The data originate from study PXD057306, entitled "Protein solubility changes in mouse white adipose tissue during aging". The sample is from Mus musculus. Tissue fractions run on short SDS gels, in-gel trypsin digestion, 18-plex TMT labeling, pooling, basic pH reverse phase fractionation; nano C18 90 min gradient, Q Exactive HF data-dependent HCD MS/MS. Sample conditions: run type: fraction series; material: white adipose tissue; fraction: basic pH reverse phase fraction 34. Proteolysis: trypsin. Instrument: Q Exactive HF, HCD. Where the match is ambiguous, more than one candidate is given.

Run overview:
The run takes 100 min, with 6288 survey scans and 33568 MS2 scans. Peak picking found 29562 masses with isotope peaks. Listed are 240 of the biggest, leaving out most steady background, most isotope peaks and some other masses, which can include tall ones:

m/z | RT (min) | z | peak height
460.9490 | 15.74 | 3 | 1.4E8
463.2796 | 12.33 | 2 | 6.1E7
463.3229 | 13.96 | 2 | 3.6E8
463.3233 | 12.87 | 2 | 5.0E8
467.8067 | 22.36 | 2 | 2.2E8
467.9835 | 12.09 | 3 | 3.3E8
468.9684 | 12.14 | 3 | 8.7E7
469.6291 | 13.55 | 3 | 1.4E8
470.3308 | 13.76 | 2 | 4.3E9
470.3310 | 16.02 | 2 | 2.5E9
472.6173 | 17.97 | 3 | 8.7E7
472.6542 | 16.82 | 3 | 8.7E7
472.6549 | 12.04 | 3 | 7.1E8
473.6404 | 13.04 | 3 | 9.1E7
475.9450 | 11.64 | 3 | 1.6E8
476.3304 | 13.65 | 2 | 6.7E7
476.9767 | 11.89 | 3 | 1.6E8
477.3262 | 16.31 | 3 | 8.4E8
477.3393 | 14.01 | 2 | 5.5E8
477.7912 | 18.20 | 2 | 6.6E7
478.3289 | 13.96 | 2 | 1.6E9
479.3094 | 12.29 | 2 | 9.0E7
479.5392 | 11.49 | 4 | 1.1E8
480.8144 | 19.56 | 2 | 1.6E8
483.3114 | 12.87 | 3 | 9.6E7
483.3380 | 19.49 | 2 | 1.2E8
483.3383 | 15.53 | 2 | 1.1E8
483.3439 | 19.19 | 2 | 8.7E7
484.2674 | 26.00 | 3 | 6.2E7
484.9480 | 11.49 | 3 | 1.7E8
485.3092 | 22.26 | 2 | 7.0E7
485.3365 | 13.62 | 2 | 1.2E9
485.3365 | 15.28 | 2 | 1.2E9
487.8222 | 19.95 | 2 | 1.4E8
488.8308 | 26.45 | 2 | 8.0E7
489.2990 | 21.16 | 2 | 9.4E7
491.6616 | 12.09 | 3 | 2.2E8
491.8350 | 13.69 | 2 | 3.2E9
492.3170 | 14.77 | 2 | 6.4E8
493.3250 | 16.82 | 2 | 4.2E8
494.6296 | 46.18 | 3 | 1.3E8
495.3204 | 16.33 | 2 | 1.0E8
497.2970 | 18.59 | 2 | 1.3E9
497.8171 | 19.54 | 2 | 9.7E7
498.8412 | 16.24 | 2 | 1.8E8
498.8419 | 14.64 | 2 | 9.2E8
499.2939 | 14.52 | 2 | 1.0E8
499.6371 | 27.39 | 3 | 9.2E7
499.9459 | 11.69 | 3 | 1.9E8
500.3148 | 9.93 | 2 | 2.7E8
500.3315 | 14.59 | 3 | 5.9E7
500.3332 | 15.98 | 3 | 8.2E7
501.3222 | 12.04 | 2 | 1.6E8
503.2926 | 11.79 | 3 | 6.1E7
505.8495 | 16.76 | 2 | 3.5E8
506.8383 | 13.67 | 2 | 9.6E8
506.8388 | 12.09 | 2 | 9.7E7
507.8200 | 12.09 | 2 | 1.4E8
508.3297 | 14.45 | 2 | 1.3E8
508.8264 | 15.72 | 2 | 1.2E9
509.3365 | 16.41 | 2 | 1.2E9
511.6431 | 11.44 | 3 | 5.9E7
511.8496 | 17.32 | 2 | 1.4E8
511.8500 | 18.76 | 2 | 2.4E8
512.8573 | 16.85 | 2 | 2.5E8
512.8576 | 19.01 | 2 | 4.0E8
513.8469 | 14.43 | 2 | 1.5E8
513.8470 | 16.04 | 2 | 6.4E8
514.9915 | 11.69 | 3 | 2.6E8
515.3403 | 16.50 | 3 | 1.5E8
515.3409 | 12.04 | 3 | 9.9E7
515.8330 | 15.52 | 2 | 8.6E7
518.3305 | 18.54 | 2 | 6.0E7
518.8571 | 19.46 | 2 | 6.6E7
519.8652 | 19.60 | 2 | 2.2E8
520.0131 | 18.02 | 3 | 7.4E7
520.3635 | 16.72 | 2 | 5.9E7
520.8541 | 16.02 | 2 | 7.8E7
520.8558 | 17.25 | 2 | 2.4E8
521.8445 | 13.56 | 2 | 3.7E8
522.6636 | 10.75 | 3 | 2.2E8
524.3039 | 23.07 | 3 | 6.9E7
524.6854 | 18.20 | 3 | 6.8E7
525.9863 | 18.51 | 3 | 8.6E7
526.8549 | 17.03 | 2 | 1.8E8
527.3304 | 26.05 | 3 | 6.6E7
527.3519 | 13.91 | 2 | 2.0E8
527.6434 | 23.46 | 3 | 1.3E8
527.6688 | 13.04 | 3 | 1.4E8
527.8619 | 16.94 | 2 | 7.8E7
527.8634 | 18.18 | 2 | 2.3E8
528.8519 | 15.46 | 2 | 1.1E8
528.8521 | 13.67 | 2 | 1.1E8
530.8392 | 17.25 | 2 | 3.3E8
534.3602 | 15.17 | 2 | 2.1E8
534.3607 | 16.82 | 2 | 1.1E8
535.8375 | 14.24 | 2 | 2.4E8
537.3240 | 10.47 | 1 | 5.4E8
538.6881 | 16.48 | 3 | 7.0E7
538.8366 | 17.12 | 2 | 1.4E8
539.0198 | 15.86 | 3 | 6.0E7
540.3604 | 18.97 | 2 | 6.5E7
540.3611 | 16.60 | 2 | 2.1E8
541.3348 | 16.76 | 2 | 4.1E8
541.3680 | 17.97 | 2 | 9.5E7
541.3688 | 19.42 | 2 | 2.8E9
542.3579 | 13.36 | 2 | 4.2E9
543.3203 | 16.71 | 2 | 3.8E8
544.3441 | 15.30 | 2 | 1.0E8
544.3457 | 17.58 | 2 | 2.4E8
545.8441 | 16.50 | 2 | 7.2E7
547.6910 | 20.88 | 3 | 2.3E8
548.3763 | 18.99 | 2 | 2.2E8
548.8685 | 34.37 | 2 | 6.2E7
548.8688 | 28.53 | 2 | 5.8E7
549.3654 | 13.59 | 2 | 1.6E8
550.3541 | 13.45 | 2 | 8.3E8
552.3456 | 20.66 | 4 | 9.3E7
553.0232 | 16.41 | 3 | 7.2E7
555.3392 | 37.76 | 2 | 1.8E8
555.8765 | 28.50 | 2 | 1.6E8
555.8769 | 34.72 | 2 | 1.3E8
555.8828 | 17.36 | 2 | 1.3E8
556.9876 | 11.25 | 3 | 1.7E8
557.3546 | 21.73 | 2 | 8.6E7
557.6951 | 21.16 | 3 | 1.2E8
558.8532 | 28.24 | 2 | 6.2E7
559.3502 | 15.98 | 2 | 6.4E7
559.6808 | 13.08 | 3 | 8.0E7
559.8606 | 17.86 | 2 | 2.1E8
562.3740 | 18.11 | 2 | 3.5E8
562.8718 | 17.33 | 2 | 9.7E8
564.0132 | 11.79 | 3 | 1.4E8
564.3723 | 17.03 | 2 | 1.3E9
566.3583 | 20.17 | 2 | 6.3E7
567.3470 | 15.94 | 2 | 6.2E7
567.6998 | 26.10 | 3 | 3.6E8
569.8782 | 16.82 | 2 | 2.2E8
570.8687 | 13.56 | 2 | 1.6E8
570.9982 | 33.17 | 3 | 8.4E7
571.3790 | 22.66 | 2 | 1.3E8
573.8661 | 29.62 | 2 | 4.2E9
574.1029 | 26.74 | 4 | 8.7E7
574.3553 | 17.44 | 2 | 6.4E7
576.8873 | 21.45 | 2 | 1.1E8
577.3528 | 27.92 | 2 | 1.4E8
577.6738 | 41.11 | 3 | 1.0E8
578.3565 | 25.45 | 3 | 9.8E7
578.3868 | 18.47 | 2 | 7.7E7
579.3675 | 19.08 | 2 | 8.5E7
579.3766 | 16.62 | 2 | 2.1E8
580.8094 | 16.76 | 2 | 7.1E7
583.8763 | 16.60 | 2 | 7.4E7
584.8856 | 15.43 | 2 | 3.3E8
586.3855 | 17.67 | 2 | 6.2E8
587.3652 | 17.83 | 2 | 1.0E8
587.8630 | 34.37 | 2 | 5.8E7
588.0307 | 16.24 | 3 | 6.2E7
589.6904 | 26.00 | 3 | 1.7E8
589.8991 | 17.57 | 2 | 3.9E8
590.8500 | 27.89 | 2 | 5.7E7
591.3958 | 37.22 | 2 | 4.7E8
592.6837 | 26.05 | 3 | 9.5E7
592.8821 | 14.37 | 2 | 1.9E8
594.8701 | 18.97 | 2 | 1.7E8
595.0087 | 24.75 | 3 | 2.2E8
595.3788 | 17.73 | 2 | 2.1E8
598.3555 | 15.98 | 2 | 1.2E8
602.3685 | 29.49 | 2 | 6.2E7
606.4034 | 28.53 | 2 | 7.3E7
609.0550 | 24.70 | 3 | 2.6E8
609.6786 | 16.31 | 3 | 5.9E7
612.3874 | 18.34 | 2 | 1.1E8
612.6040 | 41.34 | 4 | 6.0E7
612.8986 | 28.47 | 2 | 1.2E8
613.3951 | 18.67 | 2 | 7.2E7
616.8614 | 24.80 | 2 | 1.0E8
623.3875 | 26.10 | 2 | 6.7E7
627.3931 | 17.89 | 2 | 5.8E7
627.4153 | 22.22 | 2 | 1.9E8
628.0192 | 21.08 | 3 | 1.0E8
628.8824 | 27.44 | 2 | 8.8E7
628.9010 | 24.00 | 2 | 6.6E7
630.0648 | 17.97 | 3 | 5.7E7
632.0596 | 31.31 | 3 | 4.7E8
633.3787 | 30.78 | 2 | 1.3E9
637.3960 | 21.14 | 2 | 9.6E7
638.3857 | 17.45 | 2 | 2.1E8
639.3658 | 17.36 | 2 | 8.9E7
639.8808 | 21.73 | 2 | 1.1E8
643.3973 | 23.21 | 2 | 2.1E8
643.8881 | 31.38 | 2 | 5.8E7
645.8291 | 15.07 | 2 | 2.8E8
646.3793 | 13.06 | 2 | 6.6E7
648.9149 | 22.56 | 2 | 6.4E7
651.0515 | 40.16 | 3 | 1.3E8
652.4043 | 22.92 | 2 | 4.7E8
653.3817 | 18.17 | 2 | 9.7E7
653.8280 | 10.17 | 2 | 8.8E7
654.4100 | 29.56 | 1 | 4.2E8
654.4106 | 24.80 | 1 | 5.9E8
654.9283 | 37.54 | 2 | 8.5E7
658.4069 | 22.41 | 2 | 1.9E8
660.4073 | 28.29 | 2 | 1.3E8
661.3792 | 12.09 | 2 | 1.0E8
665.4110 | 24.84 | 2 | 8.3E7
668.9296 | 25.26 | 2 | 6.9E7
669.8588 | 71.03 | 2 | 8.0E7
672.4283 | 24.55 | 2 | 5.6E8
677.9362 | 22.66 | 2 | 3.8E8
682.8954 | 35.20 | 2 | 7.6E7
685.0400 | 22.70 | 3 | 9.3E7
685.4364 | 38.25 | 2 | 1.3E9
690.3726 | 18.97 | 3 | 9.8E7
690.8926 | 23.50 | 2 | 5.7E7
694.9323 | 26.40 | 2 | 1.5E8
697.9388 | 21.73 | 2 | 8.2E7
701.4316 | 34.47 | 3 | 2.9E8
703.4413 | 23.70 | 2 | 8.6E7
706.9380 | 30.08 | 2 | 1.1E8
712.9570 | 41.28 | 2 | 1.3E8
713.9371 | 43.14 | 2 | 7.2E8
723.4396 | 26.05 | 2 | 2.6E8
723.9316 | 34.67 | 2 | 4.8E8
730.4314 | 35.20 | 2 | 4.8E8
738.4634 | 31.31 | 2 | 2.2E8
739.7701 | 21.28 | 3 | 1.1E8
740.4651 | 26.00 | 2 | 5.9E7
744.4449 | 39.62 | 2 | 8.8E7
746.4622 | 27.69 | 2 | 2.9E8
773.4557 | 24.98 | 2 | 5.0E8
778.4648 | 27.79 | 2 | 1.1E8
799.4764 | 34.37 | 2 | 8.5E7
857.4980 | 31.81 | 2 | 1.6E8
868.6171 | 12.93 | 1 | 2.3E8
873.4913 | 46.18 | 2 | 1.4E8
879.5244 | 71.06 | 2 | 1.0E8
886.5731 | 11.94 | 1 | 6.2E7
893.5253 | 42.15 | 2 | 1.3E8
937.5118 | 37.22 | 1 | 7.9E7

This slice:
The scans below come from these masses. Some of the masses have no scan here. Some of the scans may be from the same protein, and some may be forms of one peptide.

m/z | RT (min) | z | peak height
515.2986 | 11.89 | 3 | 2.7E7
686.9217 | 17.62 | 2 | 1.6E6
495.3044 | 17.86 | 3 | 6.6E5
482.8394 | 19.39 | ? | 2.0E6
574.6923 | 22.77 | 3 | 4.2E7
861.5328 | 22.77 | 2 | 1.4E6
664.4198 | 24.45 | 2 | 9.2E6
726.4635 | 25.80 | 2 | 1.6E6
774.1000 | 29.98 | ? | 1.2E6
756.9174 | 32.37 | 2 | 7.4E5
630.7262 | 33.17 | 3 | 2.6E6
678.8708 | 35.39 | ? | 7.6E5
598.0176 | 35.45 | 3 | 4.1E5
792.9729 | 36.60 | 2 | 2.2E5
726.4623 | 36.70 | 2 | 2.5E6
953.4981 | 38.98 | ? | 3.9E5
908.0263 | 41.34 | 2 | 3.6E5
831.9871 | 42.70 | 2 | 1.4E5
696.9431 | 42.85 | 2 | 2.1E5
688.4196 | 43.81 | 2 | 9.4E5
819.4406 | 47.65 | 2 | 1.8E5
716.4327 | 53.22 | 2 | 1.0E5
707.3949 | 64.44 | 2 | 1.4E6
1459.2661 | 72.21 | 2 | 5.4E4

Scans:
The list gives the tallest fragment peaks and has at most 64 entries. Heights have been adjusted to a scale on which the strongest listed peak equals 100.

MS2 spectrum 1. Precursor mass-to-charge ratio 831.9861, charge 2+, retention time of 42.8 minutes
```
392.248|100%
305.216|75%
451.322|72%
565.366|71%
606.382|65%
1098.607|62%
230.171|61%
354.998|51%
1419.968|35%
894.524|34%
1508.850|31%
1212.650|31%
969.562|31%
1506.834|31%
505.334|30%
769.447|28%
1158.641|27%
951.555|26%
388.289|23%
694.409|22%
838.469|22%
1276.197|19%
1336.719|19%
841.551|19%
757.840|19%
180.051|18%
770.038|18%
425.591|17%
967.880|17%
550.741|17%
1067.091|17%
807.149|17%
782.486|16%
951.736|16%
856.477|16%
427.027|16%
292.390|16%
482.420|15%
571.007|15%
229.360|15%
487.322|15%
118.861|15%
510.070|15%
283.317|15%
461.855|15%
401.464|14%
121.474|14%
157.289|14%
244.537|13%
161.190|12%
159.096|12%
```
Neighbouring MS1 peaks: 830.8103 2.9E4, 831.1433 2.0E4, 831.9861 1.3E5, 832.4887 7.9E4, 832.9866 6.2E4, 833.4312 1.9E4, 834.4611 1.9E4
Peak labels: 451.322 y1, 565.366 y2, 694.409 y3, 894.524 y5, 1158.641 y7, 392.248 b1, 505.334 b2, 606.382 b3, 769.447 b4, 856.477 b5, 969.562 b6, 1098.607 b7, 1212.650 b8, 487.322 b2-H2O, 838.469 b5-H2O, 951.555 b6-H2O, 305.216 tag ion
Proposed peptide: (tmtpro)-SITYSLENK(tmtpro)
Probability: 99%
From: Proteasome adapter and scaffold protein ECM29 (Ecpas, Q6PDI5)

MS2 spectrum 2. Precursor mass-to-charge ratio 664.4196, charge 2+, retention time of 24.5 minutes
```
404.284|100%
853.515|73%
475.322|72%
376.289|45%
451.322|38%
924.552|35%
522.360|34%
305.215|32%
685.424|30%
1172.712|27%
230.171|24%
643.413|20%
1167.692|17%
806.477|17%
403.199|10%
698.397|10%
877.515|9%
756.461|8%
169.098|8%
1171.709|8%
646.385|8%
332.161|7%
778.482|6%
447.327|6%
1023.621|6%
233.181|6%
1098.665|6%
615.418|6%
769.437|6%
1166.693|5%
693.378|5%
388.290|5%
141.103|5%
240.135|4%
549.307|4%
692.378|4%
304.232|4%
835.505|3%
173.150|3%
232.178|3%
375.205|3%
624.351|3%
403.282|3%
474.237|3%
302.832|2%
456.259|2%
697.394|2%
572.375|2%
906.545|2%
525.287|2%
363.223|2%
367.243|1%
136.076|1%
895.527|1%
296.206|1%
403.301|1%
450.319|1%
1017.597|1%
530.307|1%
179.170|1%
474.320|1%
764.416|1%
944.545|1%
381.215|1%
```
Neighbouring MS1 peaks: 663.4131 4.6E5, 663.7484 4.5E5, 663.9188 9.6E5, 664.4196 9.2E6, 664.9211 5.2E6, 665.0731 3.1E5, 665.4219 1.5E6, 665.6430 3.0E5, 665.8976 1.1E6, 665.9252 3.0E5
Peak labels: 451.322 y1, 522.360 y2, 685.424 y3, 756.461 y4, 853.515 y5, 924.552 y6, 404.284 b1, 475.322 b2, 572.375 b3, 643.413 b4, 806.477 b5, 877.515 b6, 376.289 a1, 447.327 a2, 615.418 a4, 778.482 a5, 141.103 internal AP-CO, 169.098 internal AP, 240.135 internal APA, 332.161 internal PAY, 403.199 internal APAY, 136.076 imm(Y), 305.215 tag ion
Proposed peptide: (tmtpro)-VAPAYAK(tmtpro)
Probability: 99%
From: Atrial natriuretic peptide receptor 3 (Npr3, P70180)

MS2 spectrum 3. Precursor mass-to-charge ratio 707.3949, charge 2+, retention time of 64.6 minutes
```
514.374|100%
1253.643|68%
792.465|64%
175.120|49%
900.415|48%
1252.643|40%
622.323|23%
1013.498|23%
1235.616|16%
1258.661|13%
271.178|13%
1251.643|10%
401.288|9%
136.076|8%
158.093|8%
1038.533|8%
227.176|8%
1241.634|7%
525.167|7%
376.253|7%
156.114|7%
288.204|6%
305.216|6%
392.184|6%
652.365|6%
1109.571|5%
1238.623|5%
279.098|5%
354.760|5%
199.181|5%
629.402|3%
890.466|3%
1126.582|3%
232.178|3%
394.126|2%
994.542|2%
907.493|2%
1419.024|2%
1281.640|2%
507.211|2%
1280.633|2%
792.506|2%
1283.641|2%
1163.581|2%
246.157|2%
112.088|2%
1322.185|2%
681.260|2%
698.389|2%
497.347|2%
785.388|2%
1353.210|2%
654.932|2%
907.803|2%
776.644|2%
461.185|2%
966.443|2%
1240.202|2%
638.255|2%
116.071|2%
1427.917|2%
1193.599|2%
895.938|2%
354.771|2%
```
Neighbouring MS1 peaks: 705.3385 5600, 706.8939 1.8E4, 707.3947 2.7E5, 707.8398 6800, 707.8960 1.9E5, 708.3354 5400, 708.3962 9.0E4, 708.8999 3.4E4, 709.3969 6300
Peak labels: 175.120 y1, 288.204 y2, 401.288 y3, 514.374 y4, 629.402 y5, 792.465 y6, 907.493 y7, 1038.533 y8, 376.253 b1, 622.323 b3, 785.388 b4, 900.415 b5, 1013.498 b6, 1126.582 b7, 158.093 y1-NH3, 271.178 y2-NH3, 497.347 y4-NH3, 890.466 y7-NH3, 698.389 parent-H2O^2, 199.181 internal LL-CO, 227.176 internal LL, 279.098 internal DY, 392.184 internal YDL, 394.126 internal DYD, 507.211 internal DYDL, 525.167 internal MDYD, 112.088 imm(R-NH3), 136.076 imm(Y), 305.216 tag ion
Proposed peptide: (tmtpro)-AMDYDLLLR
Probability: 99%
From: Laminin subunit beta-2 (Lamb2, Q61292)

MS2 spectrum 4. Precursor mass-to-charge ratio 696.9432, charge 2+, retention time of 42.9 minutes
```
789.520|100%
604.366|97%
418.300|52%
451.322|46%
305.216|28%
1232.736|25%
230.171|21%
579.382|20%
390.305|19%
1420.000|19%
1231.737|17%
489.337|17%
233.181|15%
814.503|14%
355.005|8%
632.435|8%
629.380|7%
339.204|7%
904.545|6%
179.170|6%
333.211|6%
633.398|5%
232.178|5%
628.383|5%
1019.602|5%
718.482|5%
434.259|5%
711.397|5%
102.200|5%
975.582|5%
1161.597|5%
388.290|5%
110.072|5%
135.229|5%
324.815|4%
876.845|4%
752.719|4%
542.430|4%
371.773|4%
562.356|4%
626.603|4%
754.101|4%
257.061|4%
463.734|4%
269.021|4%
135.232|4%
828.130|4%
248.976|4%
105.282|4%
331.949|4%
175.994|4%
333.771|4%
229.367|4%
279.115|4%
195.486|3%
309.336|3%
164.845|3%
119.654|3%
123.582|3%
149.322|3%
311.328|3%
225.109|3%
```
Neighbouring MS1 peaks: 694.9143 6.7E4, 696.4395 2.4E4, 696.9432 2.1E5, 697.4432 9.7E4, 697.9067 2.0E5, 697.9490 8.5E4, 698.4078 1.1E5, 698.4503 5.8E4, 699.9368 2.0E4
Peak labels: 451.322 y1, 579.382 y2, 789.520 y4, 904.545 y5, 975.582 y6, 418.300 b1, 489.337 b2, 604.366 b3, 814.503 b5, 562.356 y2-NH3, 390.305 a1, 339.204 internal PLQ, 305.216 tag ion
Proposed peptide: (tmtpro)-LADPLQK(tmtpro)
Probability: 95%
From: Dynein regulatory complex subunit 4 (Gas8, Q60779)

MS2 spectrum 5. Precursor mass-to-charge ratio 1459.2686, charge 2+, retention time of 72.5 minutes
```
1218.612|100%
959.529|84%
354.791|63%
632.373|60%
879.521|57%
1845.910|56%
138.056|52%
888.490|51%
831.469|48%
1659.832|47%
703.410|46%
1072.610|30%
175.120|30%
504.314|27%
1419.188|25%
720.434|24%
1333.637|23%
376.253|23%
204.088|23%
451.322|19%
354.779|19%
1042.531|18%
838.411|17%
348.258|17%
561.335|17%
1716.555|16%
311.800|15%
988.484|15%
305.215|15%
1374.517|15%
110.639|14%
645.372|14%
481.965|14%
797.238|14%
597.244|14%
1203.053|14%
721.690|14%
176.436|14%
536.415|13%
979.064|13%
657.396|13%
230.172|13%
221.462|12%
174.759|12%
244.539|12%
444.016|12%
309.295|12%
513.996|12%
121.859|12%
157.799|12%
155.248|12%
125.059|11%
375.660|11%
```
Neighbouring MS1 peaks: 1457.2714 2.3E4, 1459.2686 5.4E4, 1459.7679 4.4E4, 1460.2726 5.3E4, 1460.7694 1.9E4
Peak labels: 175.120 y1, 645.372 y5, 1218.612 y10, 1333.637 y11, 1659.832 y15, 1845.910 y16, 376.253 b1, 504.314 b2, 561.335 b3, 632.373 b4, 703.410 b5, 831.469 b6, 888.490 b7, 959.529 b8, 1072.610 b9, 348.258 a1, 305.215 tag ion
Proposed peptide: (tmtpro)-AQGAAQGAIWGAVVDTQNTEQTLQR
Probability: 99%
From: Laminin subunit beta-2 (Lamb2, Q61292)

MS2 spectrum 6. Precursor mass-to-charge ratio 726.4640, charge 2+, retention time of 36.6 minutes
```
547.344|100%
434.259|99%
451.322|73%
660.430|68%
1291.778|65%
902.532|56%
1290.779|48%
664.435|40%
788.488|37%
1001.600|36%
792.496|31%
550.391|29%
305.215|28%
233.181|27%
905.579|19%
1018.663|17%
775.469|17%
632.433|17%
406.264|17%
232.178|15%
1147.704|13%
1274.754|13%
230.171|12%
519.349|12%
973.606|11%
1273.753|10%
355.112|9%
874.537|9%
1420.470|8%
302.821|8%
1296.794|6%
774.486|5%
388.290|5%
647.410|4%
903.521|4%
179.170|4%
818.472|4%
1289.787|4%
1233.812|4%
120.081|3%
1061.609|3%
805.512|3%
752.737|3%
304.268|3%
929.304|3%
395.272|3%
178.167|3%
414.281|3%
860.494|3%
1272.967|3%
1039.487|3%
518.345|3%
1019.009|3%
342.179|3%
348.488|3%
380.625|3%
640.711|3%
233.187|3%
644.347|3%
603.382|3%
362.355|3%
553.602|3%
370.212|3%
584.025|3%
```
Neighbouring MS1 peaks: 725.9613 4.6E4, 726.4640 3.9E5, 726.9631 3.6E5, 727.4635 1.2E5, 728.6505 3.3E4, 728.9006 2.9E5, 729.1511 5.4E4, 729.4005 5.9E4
Peak labels: 451.322 y1, 550.391 y2, 664.435 y3, 792.496 y4, 905.579 y5, 1018.663 y6, 434.259 b1, 547.344 b2, 660.430 b3, 788.488 b4, 902.532 b5, 1001.600 b6, 647.410 y3-NH3, 774.486 y4-H2O, 775.469 y4-NH3, 406.264 a1, 519.349 a2, 632.433 a3, 874.537 a5, 973.606 a6, 342.179 internal QNV, 305.215 tag ion
Proposed peptide: (tmtpro)-ELIQNVK(tmtpro)
Probability: 99%
From: Laminin subunit beta-2 (Lamb2, Q61292)

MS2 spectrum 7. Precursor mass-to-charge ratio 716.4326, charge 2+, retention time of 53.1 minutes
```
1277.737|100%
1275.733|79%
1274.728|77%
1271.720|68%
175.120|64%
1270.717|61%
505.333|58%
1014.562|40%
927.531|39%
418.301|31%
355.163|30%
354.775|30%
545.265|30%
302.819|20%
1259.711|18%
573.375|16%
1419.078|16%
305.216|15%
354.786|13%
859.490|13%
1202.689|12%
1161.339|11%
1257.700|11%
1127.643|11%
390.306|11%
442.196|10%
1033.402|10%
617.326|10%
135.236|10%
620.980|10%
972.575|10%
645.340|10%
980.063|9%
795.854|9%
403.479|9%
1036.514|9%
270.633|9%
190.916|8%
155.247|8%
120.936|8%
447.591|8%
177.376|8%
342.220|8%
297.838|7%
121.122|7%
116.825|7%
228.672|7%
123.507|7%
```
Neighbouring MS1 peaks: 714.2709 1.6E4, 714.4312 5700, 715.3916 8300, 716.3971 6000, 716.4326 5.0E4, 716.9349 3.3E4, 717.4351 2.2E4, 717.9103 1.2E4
Peak labels: 175.120 y1, 573.375 y5, 927.531 y8, 1014.562 y9, 418.301 b1, 505.333 b2, 859.490 b5, 972.575 b6, 342.220 y3-NH3, 1127.643 b8-NH3, 390.306 a1, 355.163 internal PQE, 442.196 internal SPQE, 305.216 tag ion
Proposed peptide: (tmtpro)-LSPQELTALR
Probability: 80%
From: Microtubule-actin cross-linking factor 1, isoforms 1/2/3/4 (Macf1, Q9QXZ0), if the peptide is right

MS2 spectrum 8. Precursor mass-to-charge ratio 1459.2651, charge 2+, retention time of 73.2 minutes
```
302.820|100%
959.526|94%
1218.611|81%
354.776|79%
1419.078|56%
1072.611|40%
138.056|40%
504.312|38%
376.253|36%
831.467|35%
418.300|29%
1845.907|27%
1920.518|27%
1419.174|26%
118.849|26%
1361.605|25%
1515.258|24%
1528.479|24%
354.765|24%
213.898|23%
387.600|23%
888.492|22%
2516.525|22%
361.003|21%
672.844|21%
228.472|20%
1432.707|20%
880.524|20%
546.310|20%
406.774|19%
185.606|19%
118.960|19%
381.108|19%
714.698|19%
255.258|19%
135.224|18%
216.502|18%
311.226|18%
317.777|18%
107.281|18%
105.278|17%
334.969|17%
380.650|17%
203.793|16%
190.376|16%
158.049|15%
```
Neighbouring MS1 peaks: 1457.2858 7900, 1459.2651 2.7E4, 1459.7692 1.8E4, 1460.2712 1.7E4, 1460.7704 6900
The same precursor as scan 5. Shared peaks include that scan's b1, b2, b6, b7, b8, b9, y10 and y16.
Peak labels: 1218.611 y10, 1432.707 y12, 1845.907 y16, 376.253 b1, 504.312 b2, 831.467 b6, 888.492 b7, 959.526 b8, 1072.611 b9
Proposed peptide: (tmtpro)-AQGAAQGAIWGAVVDTQNTEQTLQR
Probability: 90%
From: Laminin subunit beta-2 (Lamb2, Q61292)

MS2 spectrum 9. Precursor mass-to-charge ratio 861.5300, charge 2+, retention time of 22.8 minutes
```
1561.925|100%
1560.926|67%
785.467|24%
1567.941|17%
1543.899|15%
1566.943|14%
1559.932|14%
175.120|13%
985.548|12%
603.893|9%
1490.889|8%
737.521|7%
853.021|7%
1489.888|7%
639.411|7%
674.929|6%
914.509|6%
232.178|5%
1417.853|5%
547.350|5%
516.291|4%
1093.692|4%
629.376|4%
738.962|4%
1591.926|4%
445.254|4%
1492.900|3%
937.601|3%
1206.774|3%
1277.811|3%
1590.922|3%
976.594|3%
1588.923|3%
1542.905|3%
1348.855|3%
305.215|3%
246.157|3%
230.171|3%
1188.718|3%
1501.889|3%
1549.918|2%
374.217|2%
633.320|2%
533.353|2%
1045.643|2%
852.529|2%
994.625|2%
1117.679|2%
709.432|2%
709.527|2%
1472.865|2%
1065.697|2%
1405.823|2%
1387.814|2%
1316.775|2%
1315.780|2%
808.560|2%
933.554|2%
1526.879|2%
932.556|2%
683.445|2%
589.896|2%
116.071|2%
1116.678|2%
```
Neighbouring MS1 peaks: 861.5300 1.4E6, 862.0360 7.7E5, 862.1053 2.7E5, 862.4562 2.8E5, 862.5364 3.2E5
Peak labels: 175.120 y1, 246.157 y2, 374.217 y3, 445.254 y4, 516.291 y5, 629.376 y6, 785.467 y8, 914.509 y9, 985.548 y10, 737.521 b1, 808.560 b2, 937.601 b3, 994.625 b4, 1093.692 b5, 547.350 b5^2, 1206.774 b6, 603.893 b6^2, 1277.811 b7, 639.411 b7^2, 1348.855 b8, 674.929 b8^2, 738.962 b9^2, 709.527 a1, 1065.697 a5, 852.529 parent-H2O^2, 853.021 parent-NH3^2, 305.215 tag ion
Proposed peptide: (tmtpro)-K(tmtpro)AEGVLAAQAR
Probability: 90%
From: Laminin subunit beta-2 (Lamb2, Q61292)

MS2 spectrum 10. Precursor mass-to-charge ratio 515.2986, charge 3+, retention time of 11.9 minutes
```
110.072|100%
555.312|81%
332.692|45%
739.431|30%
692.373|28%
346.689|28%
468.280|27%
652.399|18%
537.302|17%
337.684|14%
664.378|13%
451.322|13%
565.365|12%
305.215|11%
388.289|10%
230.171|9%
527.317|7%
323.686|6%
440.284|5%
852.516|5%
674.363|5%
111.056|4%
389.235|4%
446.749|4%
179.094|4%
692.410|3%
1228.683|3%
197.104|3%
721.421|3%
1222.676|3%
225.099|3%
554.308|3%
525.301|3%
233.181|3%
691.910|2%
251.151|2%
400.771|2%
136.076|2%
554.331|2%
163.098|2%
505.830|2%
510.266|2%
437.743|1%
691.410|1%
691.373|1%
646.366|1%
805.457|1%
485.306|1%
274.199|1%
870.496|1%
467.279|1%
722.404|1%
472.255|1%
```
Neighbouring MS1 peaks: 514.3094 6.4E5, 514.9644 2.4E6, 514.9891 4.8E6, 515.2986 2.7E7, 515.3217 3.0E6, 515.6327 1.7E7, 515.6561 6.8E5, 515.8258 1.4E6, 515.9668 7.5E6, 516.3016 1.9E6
Peak labels: 451.322 y1, 565.365 y2, 652.399 y3, 739.431 y4, 852.516 y5, 468.280 b1, 555.312 b2, 692.373 b3, 346.689 b3^2, 805.457 b4, 446.749 b5^2, 721.421 y4-H2O, 722.404 y4-NH3, 537.302 b2-H2O, 674.363 b3-H2O, 337.684 b3-H2O^2, 437.743 b5-H2O^2, 440.284 a1, 527.317 a2, 664.378 a3, 197.104 internal SH-CO, 225.099 internal SH, 251.151 internal HL, 110.072 imm(H), 136.076 imm(Y), 305.215 tag ion
Proposed peptide: (tmtpro)-YSHLSSNK(tmtpro)
Probability: 99%
From: Peroxisomal coenzyme A diphosphatase NUDT7 (Nudt7, Q99P30)

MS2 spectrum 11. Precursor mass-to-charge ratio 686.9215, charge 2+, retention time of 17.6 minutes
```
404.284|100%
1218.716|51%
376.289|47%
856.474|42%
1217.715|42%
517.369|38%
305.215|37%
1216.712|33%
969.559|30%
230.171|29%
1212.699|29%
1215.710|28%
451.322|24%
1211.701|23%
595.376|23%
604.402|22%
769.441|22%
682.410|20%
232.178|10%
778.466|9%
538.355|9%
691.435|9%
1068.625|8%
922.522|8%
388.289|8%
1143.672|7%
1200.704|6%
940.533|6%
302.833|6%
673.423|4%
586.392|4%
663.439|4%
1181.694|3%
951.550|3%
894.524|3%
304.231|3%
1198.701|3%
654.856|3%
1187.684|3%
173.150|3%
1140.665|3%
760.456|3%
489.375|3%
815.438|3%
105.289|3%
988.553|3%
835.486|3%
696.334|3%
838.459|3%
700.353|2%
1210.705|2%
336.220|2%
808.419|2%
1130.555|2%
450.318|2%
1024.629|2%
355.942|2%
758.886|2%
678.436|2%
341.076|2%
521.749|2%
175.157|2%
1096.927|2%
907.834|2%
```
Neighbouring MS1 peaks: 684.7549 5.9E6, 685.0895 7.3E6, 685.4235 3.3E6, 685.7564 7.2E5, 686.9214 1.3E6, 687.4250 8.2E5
Peak labels: 451.322 y1, 538.355 y2, 595.376 y3, 682.410 y4, 769.441 y5, 856.474 y6, 969.559 y7, 404.284 b1, 517.369 b2, 604.402 b3, 691.435 b4, 778.466 b5, 835.486 b6, 922.522 b7, 838.459 y6-H2O, 951.550 y7-H2O, 586.392 b3-H2O, 673.423 b4-H2O, 760.456 b5-H2O, 376.289 a1, 489.375 a2, 663.439 a4, 894.524 a7, 305.215 tag ion
Proposed peptide: (tmtpro)-VISSSGSK(tmtpro)
Probability: 99%
From: Microtubule-actin cross-linking factor 1, isoforms 1/2/3/4 (Macf1, Q9QXZ0)

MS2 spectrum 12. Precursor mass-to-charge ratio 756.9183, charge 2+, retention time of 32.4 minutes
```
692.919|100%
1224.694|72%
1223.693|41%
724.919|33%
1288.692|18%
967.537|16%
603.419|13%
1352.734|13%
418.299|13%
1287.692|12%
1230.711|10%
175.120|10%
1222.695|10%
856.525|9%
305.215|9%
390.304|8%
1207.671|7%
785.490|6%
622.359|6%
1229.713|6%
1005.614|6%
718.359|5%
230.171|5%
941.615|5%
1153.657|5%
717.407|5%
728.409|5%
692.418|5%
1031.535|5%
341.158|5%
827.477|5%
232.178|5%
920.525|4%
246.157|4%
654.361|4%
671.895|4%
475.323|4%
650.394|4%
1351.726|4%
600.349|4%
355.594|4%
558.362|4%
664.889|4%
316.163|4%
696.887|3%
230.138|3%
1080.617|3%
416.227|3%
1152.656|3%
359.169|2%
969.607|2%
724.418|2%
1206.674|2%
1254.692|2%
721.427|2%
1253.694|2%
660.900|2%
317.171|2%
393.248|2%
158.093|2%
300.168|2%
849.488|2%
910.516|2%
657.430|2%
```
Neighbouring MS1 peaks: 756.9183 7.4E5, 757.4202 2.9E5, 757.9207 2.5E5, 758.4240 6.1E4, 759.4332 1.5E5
Peak labels: 175.120 y1, 246.157 y2, 418.299 b1, 475.323 b2, 622.359 b3, 721.427 b4, 849.488 b5, 920.525 b6, 158.093 y1-NH3, 316.163 y3-NH3, 416.227 y4-CH4SO, 600.349 y6-CH4SO, 728.409 y7-CH4SO, 827.477 y8-CH4SO, 1031.535 y10-CH4SO, 558.362 b3-CH4SO, 657.430 b4-CH4SO, 785.490 b5-CH4SO, 856.525 b6-CH4SO, 969.607 b7-CH4SO, 390.304 a1, 724.919 parent-CH4SO^2, 305.215 tag ion
Proposed peptide: (tmtpro)-LGM(ox)VQAIM(ox)SAR
Probability: 90%
From: Laminin subunit beta-2 (Lamb2, Q61292)

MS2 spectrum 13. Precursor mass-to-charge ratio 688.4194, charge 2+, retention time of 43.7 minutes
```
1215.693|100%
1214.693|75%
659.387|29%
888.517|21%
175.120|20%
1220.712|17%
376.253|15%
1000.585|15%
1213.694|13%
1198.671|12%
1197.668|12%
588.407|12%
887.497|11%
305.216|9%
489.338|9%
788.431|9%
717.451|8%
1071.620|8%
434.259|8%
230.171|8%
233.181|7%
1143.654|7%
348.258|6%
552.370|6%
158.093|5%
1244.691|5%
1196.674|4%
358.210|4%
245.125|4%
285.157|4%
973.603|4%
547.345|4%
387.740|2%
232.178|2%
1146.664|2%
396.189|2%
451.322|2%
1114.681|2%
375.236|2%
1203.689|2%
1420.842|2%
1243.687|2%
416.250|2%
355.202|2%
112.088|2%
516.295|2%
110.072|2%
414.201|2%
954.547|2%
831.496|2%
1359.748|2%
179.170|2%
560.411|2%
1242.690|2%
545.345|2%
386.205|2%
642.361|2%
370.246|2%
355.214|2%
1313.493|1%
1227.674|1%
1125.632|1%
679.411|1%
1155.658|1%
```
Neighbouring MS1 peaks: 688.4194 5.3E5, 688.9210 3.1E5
Peak labels: 175.120 y1, 375.236 y3, 545.345 y5, 659.387 y7, 788.431 y8, 887.497 y9, 1000.585 y10, 376.253 b1, 489.338 b2, 588.407 b3, 717.451 b4, 831.496 b6, 888.517 b7, 1114.681 b9, 158.093 y1-NH3, 245.125 y2-NH3, 358.210 y3-NH3, 642.361 y7-NH3, 386.205 y8-NH3^2, 348.258 a1, 560.411 a3, 679.411 parent-H2O^2, 285.157 internal GGGI, 112.088 imm(R-NH3), 305.216 tag ion
Proposed peptide: (tmtpro)-ALVEGGGILSR
Probability: 99%
From: Laminin subunit beta-2 (Lamb2, Q61292)

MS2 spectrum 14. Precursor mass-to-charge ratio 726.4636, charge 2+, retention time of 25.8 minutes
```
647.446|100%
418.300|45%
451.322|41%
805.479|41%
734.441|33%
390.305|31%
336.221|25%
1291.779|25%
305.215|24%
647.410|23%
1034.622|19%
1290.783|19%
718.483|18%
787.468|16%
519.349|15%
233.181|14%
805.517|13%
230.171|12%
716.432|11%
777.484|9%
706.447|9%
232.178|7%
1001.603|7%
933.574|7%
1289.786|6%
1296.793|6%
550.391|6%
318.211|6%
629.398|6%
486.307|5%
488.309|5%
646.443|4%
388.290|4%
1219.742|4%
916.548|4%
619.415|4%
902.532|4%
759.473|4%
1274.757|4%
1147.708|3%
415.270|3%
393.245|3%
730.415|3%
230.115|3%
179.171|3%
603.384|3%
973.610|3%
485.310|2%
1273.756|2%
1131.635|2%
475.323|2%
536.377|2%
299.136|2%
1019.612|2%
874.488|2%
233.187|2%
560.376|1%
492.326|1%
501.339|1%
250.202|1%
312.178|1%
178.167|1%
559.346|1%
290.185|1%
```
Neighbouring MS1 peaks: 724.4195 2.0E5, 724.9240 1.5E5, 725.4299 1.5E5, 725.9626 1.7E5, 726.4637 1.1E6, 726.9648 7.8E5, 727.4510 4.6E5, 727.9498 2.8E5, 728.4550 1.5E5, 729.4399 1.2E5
Peak labels: 451.322 y1, 550.391 y2, 647.446 y3, 718.483 y4, 805.517 y5, 933.574 y6, 1034.622 y7, 418.300 b1, 519.349 b2, 647.410 b3, 734.441 b4, 805.479 b5, 902.532 b6, 1001.603 b7, 916.548 y6-NH3, 501.339 b2-H2O, 629.398 b3-H2O, 716.432 b4-H2O, 787.468 b5-H2O, 390.305 a1, 619.415 a3, 706.447 a4, 777.484 a5, 973.610 a7, 230.115 internal TQ, 305.215 tag ion
Proposed peptide: (tmtpro)-ITQSAPVK(tmtpro)
Probability: 99%
From: Transcriptional coactivator YAP1 (Yap1, P46938)

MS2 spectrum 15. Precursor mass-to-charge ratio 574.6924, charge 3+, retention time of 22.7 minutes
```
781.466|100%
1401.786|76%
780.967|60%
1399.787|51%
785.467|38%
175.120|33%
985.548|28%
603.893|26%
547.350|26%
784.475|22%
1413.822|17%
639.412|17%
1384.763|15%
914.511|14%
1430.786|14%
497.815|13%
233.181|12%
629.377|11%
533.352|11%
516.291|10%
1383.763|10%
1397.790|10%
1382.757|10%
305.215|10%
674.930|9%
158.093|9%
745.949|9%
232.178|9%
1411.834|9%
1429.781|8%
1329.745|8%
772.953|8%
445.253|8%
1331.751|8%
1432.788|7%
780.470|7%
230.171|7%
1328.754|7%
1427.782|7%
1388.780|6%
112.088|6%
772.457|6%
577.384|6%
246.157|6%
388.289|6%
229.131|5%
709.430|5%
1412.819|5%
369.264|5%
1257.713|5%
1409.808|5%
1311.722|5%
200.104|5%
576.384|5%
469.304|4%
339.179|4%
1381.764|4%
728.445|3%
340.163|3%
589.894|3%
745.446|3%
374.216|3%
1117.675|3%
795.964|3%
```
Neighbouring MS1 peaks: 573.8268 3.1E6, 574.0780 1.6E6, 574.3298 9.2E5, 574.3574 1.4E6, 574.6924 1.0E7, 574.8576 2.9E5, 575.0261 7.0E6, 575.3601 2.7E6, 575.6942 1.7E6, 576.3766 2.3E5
Same neutral mass as scan 9, in a different charge state and at about the same time. The peaks in common include that scan's y2, y3, y4, y5, y6, y8, y9 and y10.
Peak labels: 175.120 y1, 246.157 y2, 374.216 y3, 445.253 y4, 516.291 y5, 629.377 y6, 728.445 y7, 785.467 y8, 914.511 y9, 985.548 y10, 369.264 b1^2, 469.304 b3^2, 497.815 b4^2, 547.350 b5^2, 603.893 b6^2, 639.412 b7^2, 674.930 b8^2, 158.093 y1-NH3, 229.131 y2-NH3, 112.088 imm(R-NH3), 305.215 tag ion
Proposed peptide: (tmtpro)-K(tmtpro)AEGVLAAQAR
Probability: 99%
From: Laminin subunit beta-2 (Lamb2, Q61292)

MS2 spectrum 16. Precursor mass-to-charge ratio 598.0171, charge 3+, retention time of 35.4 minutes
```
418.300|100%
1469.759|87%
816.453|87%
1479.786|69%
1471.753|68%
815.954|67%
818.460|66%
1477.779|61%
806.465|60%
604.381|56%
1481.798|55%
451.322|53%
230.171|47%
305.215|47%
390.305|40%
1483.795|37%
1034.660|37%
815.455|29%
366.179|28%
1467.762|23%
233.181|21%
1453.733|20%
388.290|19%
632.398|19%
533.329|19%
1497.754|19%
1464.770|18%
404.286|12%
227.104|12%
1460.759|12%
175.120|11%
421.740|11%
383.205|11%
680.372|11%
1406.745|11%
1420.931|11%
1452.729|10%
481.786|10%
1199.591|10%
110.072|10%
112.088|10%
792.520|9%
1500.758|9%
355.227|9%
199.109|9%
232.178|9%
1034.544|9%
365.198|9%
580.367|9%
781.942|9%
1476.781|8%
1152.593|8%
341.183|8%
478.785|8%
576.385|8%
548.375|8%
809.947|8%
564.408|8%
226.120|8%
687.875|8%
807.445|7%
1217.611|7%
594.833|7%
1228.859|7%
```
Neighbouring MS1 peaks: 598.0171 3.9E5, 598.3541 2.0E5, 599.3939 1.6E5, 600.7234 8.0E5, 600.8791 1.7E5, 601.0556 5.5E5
Peak labels: 451.322 y1, 580.367 y2, 806.465 y4, 481.786 y5^2, 594.833 y7^2, 687.875 y8^2, 418.300 b1, 604.381 b2, 390.305 a1, 576.385 a2, 365.198 internal PER-H2O, 383.205 internal PER, 112.088 imm(R-NH3), 305.215 tag ion
Proposed peptide: (tmtpro)-LWPERPEEK(tmtpro)
Probability: 99%
From: Adipocyte enhancer-binding protein 1 (Aebp1, Q640N1)

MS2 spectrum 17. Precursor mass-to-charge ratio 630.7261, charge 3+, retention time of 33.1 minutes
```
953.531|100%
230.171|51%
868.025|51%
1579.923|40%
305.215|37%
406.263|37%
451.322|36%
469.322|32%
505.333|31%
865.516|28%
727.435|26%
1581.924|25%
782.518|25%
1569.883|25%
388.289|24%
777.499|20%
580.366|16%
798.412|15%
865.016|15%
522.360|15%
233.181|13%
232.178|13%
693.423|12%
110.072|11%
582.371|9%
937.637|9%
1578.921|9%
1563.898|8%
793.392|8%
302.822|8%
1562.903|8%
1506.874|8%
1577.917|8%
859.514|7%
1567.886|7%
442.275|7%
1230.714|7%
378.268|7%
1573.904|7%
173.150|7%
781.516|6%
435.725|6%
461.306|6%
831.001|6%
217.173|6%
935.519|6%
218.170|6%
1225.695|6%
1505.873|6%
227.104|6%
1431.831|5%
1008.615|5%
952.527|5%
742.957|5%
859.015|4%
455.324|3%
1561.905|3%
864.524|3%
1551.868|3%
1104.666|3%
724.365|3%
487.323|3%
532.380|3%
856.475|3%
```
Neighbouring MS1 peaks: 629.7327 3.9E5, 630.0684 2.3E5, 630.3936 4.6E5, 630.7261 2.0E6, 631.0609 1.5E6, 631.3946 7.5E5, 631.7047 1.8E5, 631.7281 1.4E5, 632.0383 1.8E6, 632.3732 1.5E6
Peak labels: 451.322 y1, 580.366 y2, 727.435 y3, 856.475 y4, 953.531 y5, 693.423 y6^2, 742.957 y7^2, 406.263 b1, 505.333 b2, 937.637 b3, 469.322 b3^2, 582.371 b5^2, 935.519 y5-H2O, 487.323 b2-H2O, 378.268 a1, 305.215 tag ion
Proposed peptide: (tmtpro)-TVK(tmtpro)PEFEK(tmtpro)
Probability: 99%
From: Atrial natriuretic peptide receptor 3 (Npr3, P70180)

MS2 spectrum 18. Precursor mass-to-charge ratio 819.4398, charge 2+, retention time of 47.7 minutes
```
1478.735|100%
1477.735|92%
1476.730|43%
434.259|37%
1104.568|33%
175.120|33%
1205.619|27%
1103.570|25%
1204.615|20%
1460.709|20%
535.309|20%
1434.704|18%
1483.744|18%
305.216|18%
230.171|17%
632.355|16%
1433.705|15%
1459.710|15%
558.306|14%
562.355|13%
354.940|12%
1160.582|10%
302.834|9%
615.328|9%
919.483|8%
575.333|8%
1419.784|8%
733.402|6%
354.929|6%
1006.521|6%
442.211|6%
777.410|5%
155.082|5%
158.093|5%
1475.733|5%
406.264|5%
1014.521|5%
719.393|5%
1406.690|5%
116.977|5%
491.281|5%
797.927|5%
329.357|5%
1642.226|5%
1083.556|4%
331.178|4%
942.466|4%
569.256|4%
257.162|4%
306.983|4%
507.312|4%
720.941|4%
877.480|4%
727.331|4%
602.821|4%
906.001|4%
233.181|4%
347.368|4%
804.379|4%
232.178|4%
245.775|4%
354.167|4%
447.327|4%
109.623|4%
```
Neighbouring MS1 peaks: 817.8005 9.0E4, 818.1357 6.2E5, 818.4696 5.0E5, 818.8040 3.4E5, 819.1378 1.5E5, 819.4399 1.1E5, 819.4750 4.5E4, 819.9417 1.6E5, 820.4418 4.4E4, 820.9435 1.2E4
Peak labels: 175.120 y1, 575.333 y5, 733.402 y7, 919.483 y8, 1103.570 y10, 1204.615 y11, 434.259 b1, 535.309 b2, 632.355 b3, 719.393 b4, 1006.521 b6, 158.093 y1-NH3, 257.162 y2-NH3, 558.306 y5-NH3, 615.328 y6-NH3, 406.264 a1, 507.312 a2, 442.211 internal WTGP, 305.216 tag ion, 1104.568 y10 isotope, 1205.619 y11 isotope
Proposed peptide: (tmtpro)-ETPSWTGPGFVR
Probability: 99%
From: Laminin subunit beta-2 (Lamb2, Q61292)

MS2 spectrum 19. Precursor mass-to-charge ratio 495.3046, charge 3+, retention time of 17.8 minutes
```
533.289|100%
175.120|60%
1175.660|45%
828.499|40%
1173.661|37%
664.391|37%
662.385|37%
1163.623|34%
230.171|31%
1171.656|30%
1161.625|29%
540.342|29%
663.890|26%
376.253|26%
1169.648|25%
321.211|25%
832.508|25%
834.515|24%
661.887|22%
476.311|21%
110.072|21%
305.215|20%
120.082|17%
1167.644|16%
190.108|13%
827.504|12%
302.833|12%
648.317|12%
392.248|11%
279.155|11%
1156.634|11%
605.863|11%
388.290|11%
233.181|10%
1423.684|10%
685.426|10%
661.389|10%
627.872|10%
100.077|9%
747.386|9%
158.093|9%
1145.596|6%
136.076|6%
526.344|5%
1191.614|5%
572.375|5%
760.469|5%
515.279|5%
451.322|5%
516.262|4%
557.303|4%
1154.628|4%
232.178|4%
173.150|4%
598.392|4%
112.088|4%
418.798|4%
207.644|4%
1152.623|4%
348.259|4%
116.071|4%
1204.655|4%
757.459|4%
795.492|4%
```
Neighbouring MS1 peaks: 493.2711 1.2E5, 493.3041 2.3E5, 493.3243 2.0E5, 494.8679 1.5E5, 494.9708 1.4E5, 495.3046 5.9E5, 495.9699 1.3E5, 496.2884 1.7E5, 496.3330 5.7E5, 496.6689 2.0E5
Peak labels: 175.120 y1, 533.289 y4, 648.317 y5, 747.386 y6, 418.798 b2^2, 476.311 b3^2, 540.342 b4^2, 605.863 b5^2, 158.093 y1-NH3, 515.279 y4-H2O, 516.262 y4-NH3, 112.088 imm(R-NH3), 305.215 tag ion
Proposed peptide: (tmtpro)-K(tmtpro)VDQMVR
Probability: 99%
From: Lysosomal alpha-mannosidase (Man2b1, O09159)

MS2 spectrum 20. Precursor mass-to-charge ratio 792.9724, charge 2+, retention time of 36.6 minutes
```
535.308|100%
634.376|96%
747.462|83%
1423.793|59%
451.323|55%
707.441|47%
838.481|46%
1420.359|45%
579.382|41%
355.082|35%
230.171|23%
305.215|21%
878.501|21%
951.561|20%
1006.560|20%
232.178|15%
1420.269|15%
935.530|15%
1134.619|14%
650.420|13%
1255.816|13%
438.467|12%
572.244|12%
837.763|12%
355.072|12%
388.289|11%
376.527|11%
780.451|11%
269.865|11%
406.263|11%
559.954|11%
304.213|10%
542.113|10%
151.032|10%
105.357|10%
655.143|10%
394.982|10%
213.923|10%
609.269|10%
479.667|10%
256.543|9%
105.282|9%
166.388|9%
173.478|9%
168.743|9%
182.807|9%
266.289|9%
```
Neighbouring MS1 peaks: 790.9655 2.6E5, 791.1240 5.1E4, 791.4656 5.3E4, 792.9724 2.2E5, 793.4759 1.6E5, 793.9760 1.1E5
Peak labels: 451.323 y1, 579.382 y2, 650.420 y3, 707.441 y4, 838.481 y5, 951.561 y6, 406.263 b1, 535.308 b2, 634.376 b3, 747.462 b4, 878.501 b5, 935.530 b6, 1006.560 b7, 1134.619 b8, 305.215 tag ion
Proposed peptide: (tmtpro)-TEVLMGAQK(tmtpro)
Probability: 99%
From: Laminin subunit beta-2 (Lamb2, Q61292)

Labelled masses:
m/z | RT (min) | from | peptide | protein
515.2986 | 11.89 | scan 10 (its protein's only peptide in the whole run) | (tmtpro)-YSHLSSNK(tmtpro) | Nudt7 (rests on one peptide)
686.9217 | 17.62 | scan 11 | (tmtpro)-VISSSGSK(tmtpro) | Macf1
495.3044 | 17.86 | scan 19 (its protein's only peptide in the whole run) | (tmtpro)-K(tmtpro)VDQMVR | Man2b1 (rests on one peptide)
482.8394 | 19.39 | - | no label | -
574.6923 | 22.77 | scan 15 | (tmtpro)-K(tmtpro)AEGVLAAQAR | Lamb2
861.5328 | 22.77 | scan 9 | (tmtpro)-K(tmtpro)AEGVLAAQAR | Lamb2
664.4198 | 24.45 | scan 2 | (tmtpro)-VAPAYAK(tmtpro) | Npr3
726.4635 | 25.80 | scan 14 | (tmtpro)-ITQSAPVK(tmtpro) | Yap1
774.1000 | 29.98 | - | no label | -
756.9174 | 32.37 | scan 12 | (tmtpro)-LGM(ox)VQAIM(ox)SAR | Lamb2
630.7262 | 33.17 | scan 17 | (tmtpro)-TVK(tmtpro)PEFEK(tmtpro) | Npr3
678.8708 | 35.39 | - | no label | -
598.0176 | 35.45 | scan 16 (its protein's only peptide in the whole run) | (tmtpro)-LWPERPEEK(tmtpro) | Aebp1 (rests on one peptide)
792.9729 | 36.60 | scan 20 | (tmtpro)-TEVLMGAQK(tmtpro) | Lamb2
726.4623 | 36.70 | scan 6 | (tmtpro)-ELIQNVK(tmtpro) | Lamb2
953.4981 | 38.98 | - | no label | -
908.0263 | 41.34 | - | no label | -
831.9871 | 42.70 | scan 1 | (tmtpro)-SITYSLENK(tmtpro) | Ecpas
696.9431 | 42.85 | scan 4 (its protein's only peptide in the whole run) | (tmtpro)-LADPLQK(tmtpro) | Gas8 (rests on one peptide)
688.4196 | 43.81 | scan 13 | (tmtpro)-ALVEGGGILSR | Lamb2
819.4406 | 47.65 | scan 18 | (tmtpro)-ETPSWTGPGFVR | Lamb2
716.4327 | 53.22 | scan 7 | (tmtpro)-LSPQELTALR (uncertain) | Macf1, if the peptide is right
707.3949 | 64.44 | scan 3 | (tmtpro)-AMDYDLLLR | Lamb2
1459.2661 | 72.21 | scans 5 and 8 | (tmtpro)-AQGAAQGAIWGAVVDTQNTEQTLQR | Lamb2

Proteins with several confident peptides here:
- Scans 2 and 17: 2 peptides of Atrial natriuretic peptide receptor 3 (Npr3, P70180). These scans cover residues 172-178 and 322-329 of its 536 residues.
- Scans 3, 5, 6, 8, 9, 12, 13, 15, 18 and 20: 8 peptides of Laminin subunit beta-2 (Lamb2, Q61292). These scans cover residues 593-604, 621-629, 1239-1249, 1369-1377, 1467-1477, 1515-1521, 1618-1642 and 1721-1731 of its 1799 residues.